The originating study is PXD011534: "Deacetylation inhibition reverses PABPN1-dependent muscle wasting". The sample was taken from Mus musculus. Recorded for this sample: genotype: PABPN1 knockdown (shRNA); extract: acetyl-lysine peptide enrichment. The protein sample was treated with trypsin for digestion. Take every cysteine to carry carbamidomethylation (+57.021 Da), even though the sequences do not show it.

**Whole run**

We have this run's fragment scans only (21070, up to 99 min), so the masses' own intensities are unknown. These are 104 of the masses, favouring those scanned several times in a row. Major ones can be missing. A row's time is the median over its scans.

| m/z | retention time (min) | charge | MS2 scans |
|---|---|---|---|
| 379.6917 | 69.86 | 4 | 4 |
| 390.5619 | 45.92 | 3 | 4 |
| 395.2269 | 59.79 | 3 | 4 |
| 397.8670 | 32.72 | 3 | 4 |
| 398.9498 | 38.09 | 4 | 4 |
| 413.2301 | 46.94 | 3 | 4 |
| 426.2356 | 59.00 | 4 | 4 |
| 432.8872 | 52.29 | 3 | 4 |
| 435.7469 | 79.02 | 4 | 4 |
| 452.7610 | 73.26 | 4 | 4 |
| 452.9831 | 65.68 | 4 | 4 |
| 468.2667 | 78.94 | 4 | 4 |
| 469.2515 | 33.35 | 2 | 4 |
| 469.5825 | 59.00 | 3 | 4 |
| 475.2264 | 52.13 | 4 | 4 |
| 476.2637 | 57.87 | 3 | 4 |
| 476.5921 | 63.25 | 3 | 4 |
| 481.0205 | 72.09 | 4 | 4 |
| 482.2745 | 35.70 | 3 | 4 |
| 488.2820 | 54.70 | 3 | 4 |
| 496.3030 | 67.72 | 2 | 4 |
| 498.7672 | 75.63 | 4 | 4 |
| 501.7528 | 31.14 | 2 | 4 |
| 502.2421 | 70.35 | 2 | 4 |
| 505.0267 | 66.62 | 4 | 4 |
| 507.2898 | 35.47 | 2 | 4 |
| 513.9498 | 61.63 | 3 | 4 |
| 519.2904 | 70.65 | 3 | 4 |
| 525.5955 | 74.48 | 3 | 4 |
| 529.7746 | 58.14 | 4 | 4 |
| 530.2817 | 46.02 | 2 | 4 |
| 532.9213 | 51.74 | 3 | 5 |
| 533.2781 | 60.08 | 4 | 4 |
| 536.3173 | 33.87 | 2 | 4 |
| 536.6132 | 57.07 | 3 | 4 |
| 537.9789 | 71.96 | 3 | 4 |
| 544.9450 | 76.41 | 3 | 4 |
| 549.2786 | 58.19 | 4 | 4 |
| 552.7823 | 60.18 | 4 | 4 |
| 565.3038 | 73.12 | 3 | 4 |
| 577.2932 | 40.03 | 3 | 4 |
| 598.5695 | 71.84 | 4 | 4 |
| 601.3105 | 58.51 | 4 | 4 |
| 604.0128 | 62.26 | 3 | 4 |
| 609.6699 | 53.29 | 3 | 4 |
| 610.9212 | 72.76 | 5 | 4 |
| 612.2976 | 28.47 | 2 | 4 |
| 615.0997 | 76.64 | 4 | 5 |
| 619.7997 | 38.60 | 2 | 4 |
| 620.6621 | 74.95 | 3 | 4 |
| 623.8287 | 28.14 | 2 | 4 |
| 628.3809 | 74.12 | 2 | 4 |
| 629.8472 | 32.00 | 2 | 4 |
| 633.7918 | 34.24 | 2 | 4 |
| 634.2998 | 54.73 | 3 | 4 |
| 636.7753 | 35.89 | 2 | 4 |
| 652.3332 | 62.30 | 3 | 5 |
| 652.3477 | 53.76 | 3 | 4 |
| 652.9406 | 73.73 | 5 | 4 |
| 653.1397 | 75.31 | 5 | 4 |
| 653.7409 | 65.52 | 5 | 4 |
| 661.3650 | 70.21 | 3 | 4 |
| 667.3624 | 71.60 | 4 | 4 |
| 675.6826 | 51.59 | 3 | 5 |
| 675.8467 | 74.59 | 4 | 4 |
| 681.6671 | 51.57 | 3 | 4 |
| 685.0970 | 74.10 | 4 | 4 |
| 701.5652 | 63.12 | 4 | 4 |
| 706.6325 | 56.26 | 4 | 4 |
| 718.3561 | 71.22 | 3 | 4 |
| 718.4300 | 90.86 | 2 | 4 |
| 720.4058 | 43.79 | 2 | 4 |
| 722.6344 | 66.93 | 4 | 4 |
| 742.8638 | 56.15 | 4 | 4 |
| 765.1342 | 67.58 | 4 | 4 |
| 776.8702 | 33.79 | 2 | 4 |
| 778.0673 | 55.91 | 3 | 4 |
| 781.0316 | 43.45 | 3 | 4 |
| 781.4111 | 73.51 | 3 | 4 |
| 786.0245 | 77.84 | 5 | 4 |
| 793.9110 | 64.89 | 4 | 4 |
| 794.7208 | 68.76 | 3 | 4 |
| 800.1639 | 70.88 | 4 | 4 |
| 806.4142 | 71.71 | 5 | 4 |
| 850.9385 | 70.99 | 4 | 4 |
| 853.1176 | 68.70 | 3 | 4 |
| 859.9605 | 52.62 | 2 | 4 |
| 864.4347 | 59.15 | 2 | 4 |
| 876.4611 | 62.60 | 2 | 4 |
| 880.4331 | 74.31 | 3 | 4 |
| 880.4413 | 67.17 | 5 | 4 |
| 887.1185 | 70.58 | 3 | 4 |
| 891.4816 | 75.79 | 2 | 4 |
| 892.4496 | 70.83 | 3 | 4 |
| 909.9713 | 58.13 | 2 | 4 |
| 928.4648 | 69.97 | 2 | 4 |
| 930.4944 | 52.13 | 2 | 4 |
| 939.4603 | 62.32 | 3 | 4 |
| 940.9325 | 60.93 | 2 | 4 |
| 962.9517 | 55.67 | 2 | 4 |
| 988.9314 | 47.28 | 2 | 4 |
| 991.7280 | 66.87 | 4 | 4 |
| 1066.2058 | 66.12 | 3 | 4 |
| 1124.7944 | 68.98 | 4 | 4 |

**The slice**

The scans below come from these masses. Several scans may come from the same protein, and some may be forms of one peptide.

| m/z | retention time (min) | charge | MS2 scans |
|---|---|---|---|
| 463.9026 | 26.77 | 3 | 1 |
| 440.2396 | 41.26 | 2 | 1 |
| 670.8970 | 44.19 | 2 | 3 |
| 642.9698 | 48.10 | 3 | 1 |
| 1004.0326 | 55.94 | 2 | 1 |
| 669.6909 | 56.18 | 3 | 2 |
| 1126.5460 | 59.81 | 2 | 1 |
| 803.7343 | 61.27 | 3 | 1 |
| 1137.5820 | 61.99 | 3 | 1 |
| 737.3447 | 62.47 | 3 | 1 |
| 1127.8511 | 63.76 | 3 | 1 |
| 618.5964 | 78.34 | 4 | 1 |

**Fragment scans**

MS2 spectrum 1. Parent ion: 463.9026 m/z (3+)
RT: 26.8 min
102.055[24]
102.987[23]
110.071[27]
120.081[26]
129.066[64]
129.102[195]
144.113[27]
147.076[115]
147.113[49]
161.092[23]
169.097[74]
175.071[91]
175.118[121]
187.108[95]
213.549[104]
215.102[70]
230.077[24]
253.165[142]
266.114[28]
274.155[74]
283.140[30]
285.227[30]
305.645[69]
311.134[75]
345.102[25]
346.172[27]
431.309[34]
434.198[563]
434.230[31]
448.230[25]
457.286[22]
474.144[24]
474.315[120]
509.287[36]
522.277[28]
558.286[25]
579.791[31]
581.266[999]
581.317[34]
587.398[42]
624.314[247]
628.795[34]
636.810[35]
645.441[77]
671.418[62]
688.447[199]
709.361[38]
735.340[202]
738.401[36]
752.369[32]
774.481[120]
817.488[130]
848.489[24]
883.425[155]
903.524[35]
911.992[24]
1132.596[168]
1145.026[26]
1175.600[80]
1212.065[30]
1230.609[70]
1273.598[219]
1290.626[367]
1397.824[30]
Proposed peptide: VDDNEETIK(+43.01)KR (prob. 0.45); else VDDNEETIKK(+43.01)R (prob. 0.45)
Too few site-determining ions to place the modification firmly.
Protein: Adenylate kinase isoenzyme 1 (Ak1, Q9R0Y5)
Fragment assignments, taking the likeliest candidate: 102.055 -> imm E; 175.118 -> y1+; 187.108 -> a2+; 215.102 -> b2+; 345.102 -> int DDN; 457.286 -> y3-NH3+; 474.144 -> int DDNE; 474.315 -> y3+; 522.277 -> y8-NH3++; 579.791 -> y9-NH3++; 587.398 -> y4+; 636.810 -> y10-H2O++; 671.418 -> y5-NH3+; 688.447 -> y5+; 817.488 -> y6+; 1175.600 -> y9+; 1273.598 -> y10-NH3+; 1290.626 -> y10+

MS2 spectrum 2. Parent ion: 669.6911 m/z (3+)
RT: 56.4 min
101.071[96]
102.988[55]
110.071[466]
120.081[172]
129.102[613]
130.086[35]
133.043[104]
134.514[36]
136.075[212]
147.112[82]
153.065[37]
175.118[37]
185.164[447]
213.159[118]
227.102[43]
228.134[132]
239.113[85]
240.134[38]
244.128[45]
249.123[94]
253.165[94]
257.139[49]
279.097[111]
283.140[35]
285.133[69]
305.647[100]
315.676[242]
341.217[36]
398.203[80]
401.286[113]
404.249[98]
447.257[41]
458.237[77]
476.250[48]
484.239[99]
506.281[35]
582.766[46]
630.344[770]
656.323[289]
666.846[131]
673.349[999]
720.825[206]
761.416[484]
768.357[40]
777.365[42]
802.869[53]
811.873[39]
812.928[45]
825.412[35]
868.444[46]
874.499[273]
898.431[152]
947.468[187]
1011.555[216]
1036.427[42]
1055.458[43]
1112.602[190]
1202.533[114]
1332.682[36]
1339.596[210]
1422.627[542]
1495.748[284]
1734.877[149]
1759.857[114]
Proposed peptide: IVQK(+42.01)YGYTHLSTGDLLR picked at isotope +1 (prob. 0.98)
Protein: Adenylate kinase isoenzyme 1 (Ak1, Q9R0Y5)
Fragment assignments: 101.071 -> imm Q; 110.071 -> imm H; 136.075 -> imm Y; 175.118 -> y1+; 185.164 -> a2+; 213.159 -> b2+; 341.217 -> b3+; 401.286 -> y3+; 506.281 -> y9++; 666.846 -> b11++; 761.416 -> y7+; 874.499 -> y8+; 1011.555 -> y9+; 1112.602 -> y10+; 1332.682 -> b11+; 1495.748 -> y13+

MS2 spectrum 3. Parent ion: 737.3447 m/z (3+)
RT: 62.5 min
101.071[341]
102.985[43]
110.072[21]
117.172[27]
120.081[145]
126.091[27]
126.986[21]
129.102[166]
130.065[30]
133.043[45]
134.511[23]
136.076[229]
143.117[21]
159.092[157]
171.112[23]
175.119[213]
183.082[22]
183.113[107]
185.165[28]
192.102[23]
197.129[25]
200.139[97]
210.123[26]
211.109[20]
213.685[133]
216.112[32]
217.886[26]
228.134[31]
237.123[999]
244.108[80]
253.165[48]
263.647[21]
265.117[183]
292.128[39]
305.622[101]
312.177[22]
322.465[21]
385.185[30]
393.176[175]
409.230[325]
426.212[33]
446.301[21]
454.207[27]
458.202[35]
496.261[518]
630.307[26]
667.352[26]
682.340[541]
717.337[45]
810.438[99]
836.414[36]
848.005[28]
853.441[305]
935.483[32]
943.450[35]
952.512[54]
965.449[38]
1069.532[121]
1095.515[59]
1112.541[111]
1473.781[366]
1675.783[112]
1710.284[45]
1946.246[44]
Proposed peptide: TYQVGWDTFCVK(+43.01)WSPHR (prob. 0.90)
Protein: Collagen alpha-1(XII) chain (Col12a1, Q60847)
Fragment assignments: 101.071 -> imm Q; 110.072 -> imm H; 120.081 -> imm F; 133.043 -> imm C(cam); 136.076 -> imm Y; 159.092 -> imm W; 175.119 -> y1+; 200.139 -> int QV-CO; 216.112 -> int GW-CO; 228.134 -> int QV; 237.123 -> a2+; 244.108 -> int GW; 265.117 -> b2+; 292.128 -> int YQ; 312.177 -> y2+; 393.176 -> b3+; 409.230 -> y3+; 458.202 -> int VGWD; 496.261 -> y4+; 630.307 -> y9++; 682.340 -> y5+; 717.337 -> b6-H2O+; 836.414 -> y6-NH3+; 853.441 -> y6+; 935.483 -> y7-NH3+; 952.512 -> y7+; 1095.515 -> y8-NH3+; 1112.541 -> y8+

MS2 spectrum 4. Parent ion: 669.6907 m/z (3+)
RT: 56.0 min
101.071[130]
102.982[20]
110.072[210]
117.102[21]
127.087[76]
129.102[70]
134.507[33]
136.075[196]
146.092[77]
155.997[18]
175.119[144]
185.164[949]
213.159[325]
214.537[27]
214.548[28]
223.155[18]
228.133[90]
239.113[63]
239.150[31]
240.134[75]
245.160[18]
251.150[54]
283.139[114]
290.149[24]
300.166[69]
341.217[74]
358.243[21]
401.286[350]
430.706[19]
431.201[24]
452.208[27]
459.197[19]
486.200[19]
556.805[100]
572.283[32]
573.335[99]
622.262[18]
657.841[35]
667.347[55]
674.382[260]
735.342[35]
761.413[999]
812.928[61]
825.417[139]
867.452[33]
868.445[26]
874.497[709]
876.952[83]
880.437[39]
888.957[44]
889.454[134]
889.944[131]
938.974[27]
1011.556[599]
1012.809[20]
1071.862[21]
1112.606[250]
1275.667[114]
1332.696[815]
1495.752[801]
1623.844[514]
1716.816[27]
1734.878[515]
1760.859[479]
Proposed peptide: IVQK(+42.01)YGYTHLSTGDLLR picked at isotope +1 (prob. 0.98)
Protein: Adenylate kinase isoenzyme 1 (Ak1, Q9R0Y5)
Fragment assignments: 101.071 -> imm Q; 110.072 -> imm H; 136.075 -> imm Y; 175.119 -> y1+; 185.164 -> a2+; 213.159 -> b2+; 223.155 -> int HL-CO; 228.133 -> int VQ; 239.113 -> int TH; 251.150 -> int HL; 341.217 -> b3+; 401.286 -> y3+; 459.197 -> int GYTH; 556.805 -> y10++; 573.335 -> y5+; 657.841 -> b11-H2O++; 674.382 -> b5+; 761.413 -> y7+; 874.497 -> y8+; 1011.556 -> y9+; 1112.606 -> y10+; 1275.667 -> y11+; 1332.696 -> b11+; 1495.752 -> y13+

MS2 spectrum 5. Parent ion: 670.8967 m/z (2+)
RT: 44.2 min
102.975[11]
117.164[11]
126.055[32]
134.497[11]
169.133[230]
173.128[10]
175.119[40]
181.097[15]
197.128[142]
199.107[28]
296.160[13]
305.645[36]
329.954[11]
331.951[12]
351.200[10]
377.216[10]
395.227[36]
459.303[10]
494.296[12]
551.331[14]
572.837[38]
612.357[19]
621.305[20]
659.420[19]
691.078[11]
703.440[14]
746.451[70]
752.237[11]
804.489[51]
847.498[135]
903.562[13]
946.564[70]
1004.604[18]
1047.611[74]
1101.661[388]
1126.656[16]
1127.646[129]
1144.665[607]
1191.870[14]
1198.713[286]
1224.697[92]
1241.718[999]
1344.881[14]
Proposed peptide: VPPTVTSTVLK(+43.01)R (prob. 0.90)
Protein: Collagen alpha-1(XII) chain (Col12a1, Q60847)
Fragment assignments: 169.133 -> a2+; 175.119 -> y1+; 181.097 -> int PT-H2O; 197.128 -> b2+; 199.107 -> int PT; 296.160 -> int PPT; 377.216 -> b4-H2O+; 395.227 -> b4+; 459.303 -> y3+; 494.296 -> b5+; 572.837 -> y10++; 612.357 -> y11-H2O++; 659.420 -> y5+; 746.451 -> y6+; 847.498 -> y7+; 946.564 -> y8+; 1047.611 -> y9+; 1126.656 -> y10-H2O+; 1127.646 -> y10-NH3+; 1144.665 -> y10+; 1224.697 -> y11-NH3+; 1241.718 -> y11+

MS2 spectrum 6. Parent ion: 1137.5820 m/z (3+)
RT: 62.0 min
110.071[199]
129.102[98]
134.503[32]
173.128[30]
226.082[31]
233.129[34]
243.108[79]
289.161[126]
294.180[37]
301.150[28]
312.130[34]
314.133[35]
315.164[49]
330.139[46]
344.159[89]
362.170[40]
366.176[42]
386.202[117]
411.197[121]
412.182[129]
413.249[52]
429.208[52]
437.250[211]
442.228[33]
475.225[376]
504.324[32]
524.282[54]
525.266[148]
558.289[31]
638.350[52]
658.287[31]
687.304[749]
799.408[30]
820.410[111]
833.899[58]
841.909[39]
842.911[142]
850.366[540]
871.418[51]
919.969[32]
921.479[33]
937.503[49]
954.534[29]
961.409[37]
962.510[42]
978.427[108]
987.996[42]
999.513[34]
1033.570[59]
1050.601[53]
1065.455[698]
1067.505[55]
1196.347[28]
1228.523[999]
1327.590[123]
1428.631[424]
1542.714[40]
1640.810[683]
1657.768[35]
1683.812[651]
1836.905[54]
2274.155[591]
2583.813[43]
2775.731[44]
Proposed peptide: QNSVLLQK(+42.01)LKPDTPYTITVYSQYPDGEGGR picked at isotope +1 (prob. 0.55); else QNSVLLQKLK(+42.01)PDTPYTITVYSQYPDGEGGR picked at isotope +1 (prob. 0.30); else another sequence or form (prob. 0.15)
Too few site-determining ions to place the modification firmly.
Protein: Collagen alpha-1(XII) chain (Col12a1, Q60847)
Fragment assignments, taking the likeliest candidate: 226.082 -> b2-NH3+; 243.108 -> b2+; 289.161 -> y3+; 301.150 -> int NSV; 312.130 -> b3-H2O+; 314.133 -> int PDT; 330.139 -> b3+; 344.159 -> y7++; 362.170 -> int TPY; 411.197 -> b4-H2O+; 412.182 -> b4-NH3+; 429.208 -> b4+; 442.228 -> int KPDT; 475.225 -> y5+; 524.282 -> b5-H2O+; 525.266 -> b5-NH3+; 638.350 -> b6-NH3+; 687.304 -> y7+; 850.366 -> y8+; 961.409 -> y9-NH3+; 978.427 -> y9+; 1033.570 -> b18-NH3++; 1065.455 -> y10+; 1228.523 -> y11+; 1327.590 -> y12+; 1428.631 -> y13+

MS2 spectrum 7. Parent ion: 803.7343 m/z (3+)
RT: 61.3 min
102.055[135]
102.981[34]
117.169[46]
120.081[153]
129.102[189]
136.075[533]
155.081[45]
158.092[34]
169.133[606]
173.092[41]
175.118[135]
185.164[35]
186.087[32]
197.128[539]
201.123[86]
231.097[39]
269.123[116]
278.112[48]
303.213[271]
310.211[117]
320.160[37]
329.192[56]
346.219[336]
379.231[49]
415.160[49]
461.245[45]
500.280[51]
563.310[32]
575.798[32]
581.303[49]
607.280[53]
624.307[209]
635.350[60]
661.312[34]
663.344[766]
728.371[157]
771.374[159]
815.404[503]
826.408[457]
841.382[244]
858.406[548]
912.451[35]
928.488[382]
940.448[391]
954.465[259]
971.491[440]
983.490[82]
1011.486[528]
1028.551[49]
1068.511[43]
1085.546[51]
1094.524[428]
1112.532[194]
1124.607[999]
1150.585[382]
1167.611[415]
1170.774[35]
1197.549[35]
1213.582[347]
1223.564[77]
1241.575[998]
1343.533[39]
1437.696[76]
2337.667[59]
Proposed peptide: RLETYYNATEPVISFYDK(+42.01)R picked at isotope +2 (prob. 0.99)
Protein: Adenylate kinase isoenzyme 1 (Ak1, Q9R0Y5)
Fragment assignments: 102.055 -> imm E; 120.081 -> imm F; 136.075 -> imm Y; 158.092 -> y1-NH3+; 175.118 -> y1+; 310.211 -> int PVI; 500.280 -> b4+; 635.350 -> a5+; 663.344 -> b5+; 826.408 -> b6+; 912.451 -> a7+; 940.448 -> b7+; 954.465 -> y15++; 983.490 -> a8+; 1011.486 -> b8+; 1094.524 -> b9-H2O+; 1112.532 -> b9+; 1213.582 -> a10+; 1223.564 -> b10-H2O+; 1241.575 -> b10+; 1437.696 -> b12+

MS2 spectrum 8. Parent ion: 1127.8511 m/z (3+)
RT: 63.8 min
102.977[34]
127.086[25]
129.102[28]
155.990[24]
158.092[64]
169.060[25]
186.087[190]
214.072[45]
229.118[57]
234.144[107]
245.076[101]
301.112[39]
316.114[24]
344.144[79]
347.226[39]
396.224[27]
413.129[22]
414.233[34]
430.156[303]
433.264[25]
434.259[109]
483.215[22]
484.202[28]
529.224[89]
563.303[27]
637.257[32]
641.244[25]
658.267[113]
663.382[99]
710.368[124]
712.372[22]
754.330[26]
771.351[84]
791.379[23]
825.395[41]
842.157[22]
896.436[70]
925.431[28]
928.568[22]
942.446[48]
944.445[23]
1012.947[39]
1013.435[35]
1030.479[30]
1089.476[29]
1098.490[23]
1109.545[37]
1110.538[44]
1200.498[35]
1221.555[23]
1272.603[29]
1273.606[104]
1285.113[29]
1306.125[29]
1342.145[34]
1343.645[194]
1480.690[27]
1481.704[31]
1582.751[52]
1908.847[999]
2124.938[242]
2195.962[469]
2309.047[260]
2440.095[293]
Proposed peptide: NADEVELK(+42.01)MIATDPDDTHAYNVADFESLSK picked at isotope +1 (prob. 0.99)
Protein: Collagen alpha-1(XII) chain (Col12a1, Q60847)
Fragment assignments: 129.102 -> y1-H2O+; 158.092 -> a2+; 169.060 -> b2-NH3+; 186.087 -> b2+; 229.118 -> int EV; 234.144 -> y2+; 245.076 -> int DE; 301.112 -> b3+; 316.114 -> int ADE; 344.144 -> int DEV; 347.226 -> y3+; 413.129 -> b4-NH3+; 430.156 -> b4+; 434.259 -> y4+; 529.224 -> b5+; 563.303 -> y5+; 637.257 -> int PDDTHA; 641.244 -> b6-NH3+; 658.267 -> b6+; 710.368 -> y6+; 754.330 -> b7-NH3+; 771.351 -> b7+; 791.379 -> y14++; 825.395 -> y7+; 896.436 -> y8+; 1089.476 -> y20-H2O++; 1098.490 -> y20++; 1109.545 -> y10+; 1272.603 -> y11+; 1273.606 -> y11+ 13C; 1343.645 -> y12+; 1480.690 -> y13+; 1481.704 -> y13+ 13C; 1908.847 -> y17+; 2124.938 -> y19+; 2195.962 -> y20+; 2309.047 -> y21+; 2440.095 -> y22+

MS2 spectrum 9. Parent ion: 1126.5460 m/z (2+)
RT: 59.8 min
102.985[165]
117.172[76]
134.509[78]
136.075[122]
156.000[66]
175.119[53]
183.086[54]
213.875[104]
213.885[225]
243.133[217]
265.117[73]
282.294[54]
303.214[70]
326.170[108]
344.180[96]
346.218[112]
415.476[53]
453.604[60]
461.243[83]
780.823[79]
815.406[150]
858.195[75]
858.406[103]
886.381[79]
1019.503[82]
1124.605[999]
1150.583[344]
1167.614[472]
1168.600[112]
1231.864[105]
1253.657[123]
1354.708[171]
Proposed peptide: none found

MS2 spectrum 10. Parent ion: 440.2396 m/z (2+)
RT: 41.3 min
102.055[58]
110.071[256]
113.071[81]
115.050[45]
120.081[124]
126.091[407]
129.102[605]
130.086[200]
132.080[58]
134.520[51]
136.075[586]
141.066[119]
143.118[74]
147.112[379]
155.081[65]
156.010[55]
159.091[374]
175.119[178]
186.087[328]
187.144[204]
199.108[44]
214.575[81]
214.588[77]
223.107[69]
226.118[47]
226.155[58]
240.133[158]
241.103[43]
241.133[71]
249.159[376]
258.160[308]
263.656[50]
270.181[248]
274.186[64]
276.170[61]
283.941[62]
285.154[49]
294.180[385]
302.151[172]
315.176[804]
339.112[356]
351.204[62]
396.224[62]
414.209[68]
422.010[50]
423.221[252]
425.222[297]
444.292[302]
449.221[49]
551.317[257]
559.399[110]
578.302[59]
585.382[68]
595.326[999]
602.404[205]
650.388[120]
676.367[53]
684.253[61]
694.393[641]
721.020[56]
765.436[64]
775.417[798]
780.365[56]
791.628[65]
Proposed peptide: NAVK(+42.01)MFK (prob. 0.99)
Protein: Glycerol-3-phosphate acyltransferase 1, mitochondrial (Gpam, Q61586)
Fragment assignments: 120.081 -> imm F; 126.091 -> imm K(ac)-NH3; 129.102 -> y1-H2O+; 130.086 -> y1-NH3+; 143.118 -> imm K(ac); 147.112 -> y1+; 186.087 -> b2+; 276.170 -> y2-H2O+; 285.154 -> b3+; 294.180 -> y2+; 425.222 -> y3+; 449.221 -> int K(+42.01)MF; 578.302 -> y4-NH3+; 595.326 -> y4+; 694.393 -> y5+; 765.436 -> y6+

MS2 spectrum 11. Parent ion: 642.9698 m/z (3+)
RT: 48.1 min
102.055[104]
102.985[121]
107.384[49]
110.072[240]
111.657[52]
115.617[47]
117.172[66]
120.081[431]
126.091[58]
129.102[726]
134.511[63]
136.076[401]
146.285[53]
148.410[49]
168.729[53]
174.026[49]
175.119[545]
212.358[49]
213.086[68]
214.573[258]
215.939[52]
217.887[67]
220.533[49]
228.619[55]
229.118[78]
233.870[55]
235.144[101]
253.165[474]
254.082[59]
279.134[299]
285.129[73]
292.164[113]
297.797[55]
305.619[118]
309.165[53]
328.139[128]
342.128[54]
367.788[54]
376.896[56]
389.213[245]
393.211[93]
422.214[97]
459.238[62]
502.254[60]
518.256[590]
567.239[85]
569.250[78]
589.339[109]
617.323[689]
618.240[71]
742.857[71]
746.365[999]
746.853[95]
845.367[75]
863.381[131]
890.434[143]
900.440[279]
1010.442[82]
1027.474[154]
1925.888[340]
Proposed peptide: YKTPDEEFK(+42.01)EVEVDR picked at isotope +1 (prob. 0.90)
Protein: Collagen alpha-1(XII) chain (Col12a1, Q60847)
Fragment assignments: 102.055 -> imm E; 120.081 -> imm F; 126.091 -> imm K(ac)-NH3; 136.076 -> imm Y; 175.119 -> y1+; 213.086 -> int PD; 229.118 -> int EV; 292.164 -> b2+; 309.165 -> y5++; 342.128 -> int PDE; 389.213 -> y3+; 393.211 -> b3+; 518.256 -> y4+; 617.323 -> y5+; 618.240 -> int PDEEF; 746.365 -> y6+; 845.367 -> b7-H2O+; 863.381 -> b7+; 1010.442 -> b8+

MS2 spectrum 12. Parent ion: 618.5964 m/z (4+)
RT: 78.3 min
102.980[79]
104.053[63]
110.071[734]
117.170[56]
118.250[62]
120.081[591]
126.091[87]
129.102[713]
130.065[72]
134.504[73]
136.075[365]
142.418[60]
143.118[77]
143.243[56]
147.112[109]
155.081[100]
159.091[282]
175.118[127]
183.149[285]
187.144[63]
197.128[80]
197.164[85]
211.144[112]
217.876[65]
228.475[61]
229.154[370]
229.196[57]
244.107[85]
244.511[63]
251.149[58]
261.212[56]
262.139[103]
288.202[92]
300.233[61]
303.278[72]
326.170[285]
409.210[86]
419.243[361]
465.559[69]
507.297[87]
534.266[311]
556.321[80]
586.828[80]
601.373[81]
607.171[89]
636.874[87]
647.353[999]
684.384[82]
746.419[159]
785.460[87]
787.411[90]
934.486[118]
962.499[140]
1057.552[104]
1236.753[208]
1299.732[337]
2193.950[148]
Proposed peptide: KLSAIMEKGELVPLDTVLDMLR (prob. 0.90)
Protein: Adenylate kinase isoenzyme 1 (Ak1, Q9R0Y5)
Fragment assignments: 104.053 -> imm M; 175.118 -> y1+; 288.202 -> y2+; 326.170 -> int PLD; 419.243 -> y3+; 534.266 -> y4+; 586.828 -> y10++; 647.353 -> y5+; 684.384 -> y12-NH3++; 746.419 -> y6+; 962.499 -> y8+; 1299.732 -> b12+

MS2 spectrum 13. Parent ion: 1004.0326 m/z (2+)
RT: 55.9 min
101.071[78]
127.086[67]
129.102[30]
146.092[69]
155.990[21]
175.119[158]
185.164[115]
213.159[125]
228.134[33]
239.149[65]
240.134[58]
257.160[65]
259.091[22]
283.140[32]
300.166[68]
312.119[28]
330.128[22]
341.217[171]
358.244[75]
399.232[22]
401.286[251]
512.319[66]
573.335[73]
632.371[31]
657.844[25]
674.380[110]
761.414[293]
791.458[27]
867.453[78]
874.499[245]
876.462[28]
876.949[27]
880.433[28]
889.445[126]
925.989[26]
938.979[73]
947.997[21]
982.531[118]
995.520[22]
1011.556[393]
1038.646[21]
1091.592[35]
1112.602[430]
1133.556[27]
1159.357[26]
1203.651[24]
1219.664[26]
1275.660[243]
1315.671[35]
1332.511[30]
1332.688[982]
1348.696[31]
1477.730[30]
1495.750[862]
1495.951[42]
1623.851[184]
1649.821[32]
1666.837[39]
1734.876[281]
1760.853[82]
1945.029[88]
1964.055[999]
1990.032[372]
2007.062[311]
Proposed peptide: IVQK(+43.01)YGYTHLSTGDLLR (prob. 0.90)
Protein: Adenylate kinase isoenzyme 1 (Ak1, Q9R0Y5)
Fragment assignments: 101.071 -> imm Q; 175.119 -> y1+; 185.164 -> a2+; 213.159 -> b2+; 228.134 -> int VQ; 300.166 -> int QK(+43.01); 341.217 -> b3+; 399.232 -> int VQK(+43.01); 401.286 -> y3+; 512.319 -> b4+; 573.335 -> y5+; 657.844 -> y12-H2O++; 674.380 -> y6+; 761.414 -> y7+; 874.499 -> y8+; 889.445 -> y15-NH3++; 938.979 -> y16-NH3++; 995.520 -> p-NH3++; 1011.556 -> y9+; 1112.602 -> y10+; 1275.660 -> y11+; 1315.671 -> b11-H2O+; 1332.688 -> y12+; 1477.730 -> y13-H2O+; 1495.750 -> y13+; 1649.821 -> y14-NH3+; 1666.837 -> y14+; 2007.062 -> p+

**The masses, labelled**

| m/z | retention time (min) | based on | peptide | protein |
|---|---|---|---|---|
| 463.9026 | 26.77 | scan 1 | VDDNEETIK(+43.01)KR (site uncertain) | Ak1 |
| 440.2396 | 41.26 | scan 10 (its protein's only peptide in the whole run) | NAVK(+42.01)MFK | Gpam (rests on one peptide) |
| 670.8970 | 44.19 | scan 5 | VPPTVTSTVLK(+43.01)R | Col12a1 |
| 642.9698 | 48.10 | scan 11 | YKTPDEEFK(+42.01)EVEVDR picked at isotope +1 | Col12a1 |
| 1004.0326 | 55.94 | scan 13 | IVQK(+43.01)YGYTHLSTGDLLR | Ak1 |
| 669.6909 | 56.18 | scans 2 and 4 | IVQK(+42.01)YGYTHLSTGDLLR picked at isotope +1 | Ak1 |
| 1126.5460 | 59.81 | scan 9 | not assigned | - |
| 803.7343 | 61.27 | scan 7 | RLETYYNATEPVISFYDK(+42.01)R picked at isotope +2 | Ak1 |
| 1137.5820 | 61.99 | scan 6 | QNSVLLQK(+42.01)LKPDTPYTITVYSQYPDGEGGR picked at isotope +1 (site uncertain) | Col12a1 |
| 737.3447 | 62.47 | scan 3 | TYQVGWDTFCVK(+43.01)WSPHR | Col12a1 |
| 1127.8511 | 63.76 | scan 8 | NADEVELK(+42.01)MIATDPDDTHAYNVADFESLSK picked at isotope +1 | Col12a1 |
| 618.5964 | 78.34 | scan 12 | KLSAIMEKGELVPLDTVLDMLR | Ak1 |

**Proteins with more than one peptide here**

- Scans 1, 2, 4, 7, 12 and 13: 4 peptides of Adenylate kinase isoenzyme 1 (Ak1, Q9R0Y5). These scans cover residues 28-44, 56-77 and 139-167 of its 194 residues.
- Scans 3, 5, 6, 8 and 11: 5 peptides of Collagen alpha-1(XII) chain (Col12a1, Q60847). These scans cover residues 1043-1054, 1337-1366, 1600-1614, 1807-1836 and 2214-2230 of its 3120 residues.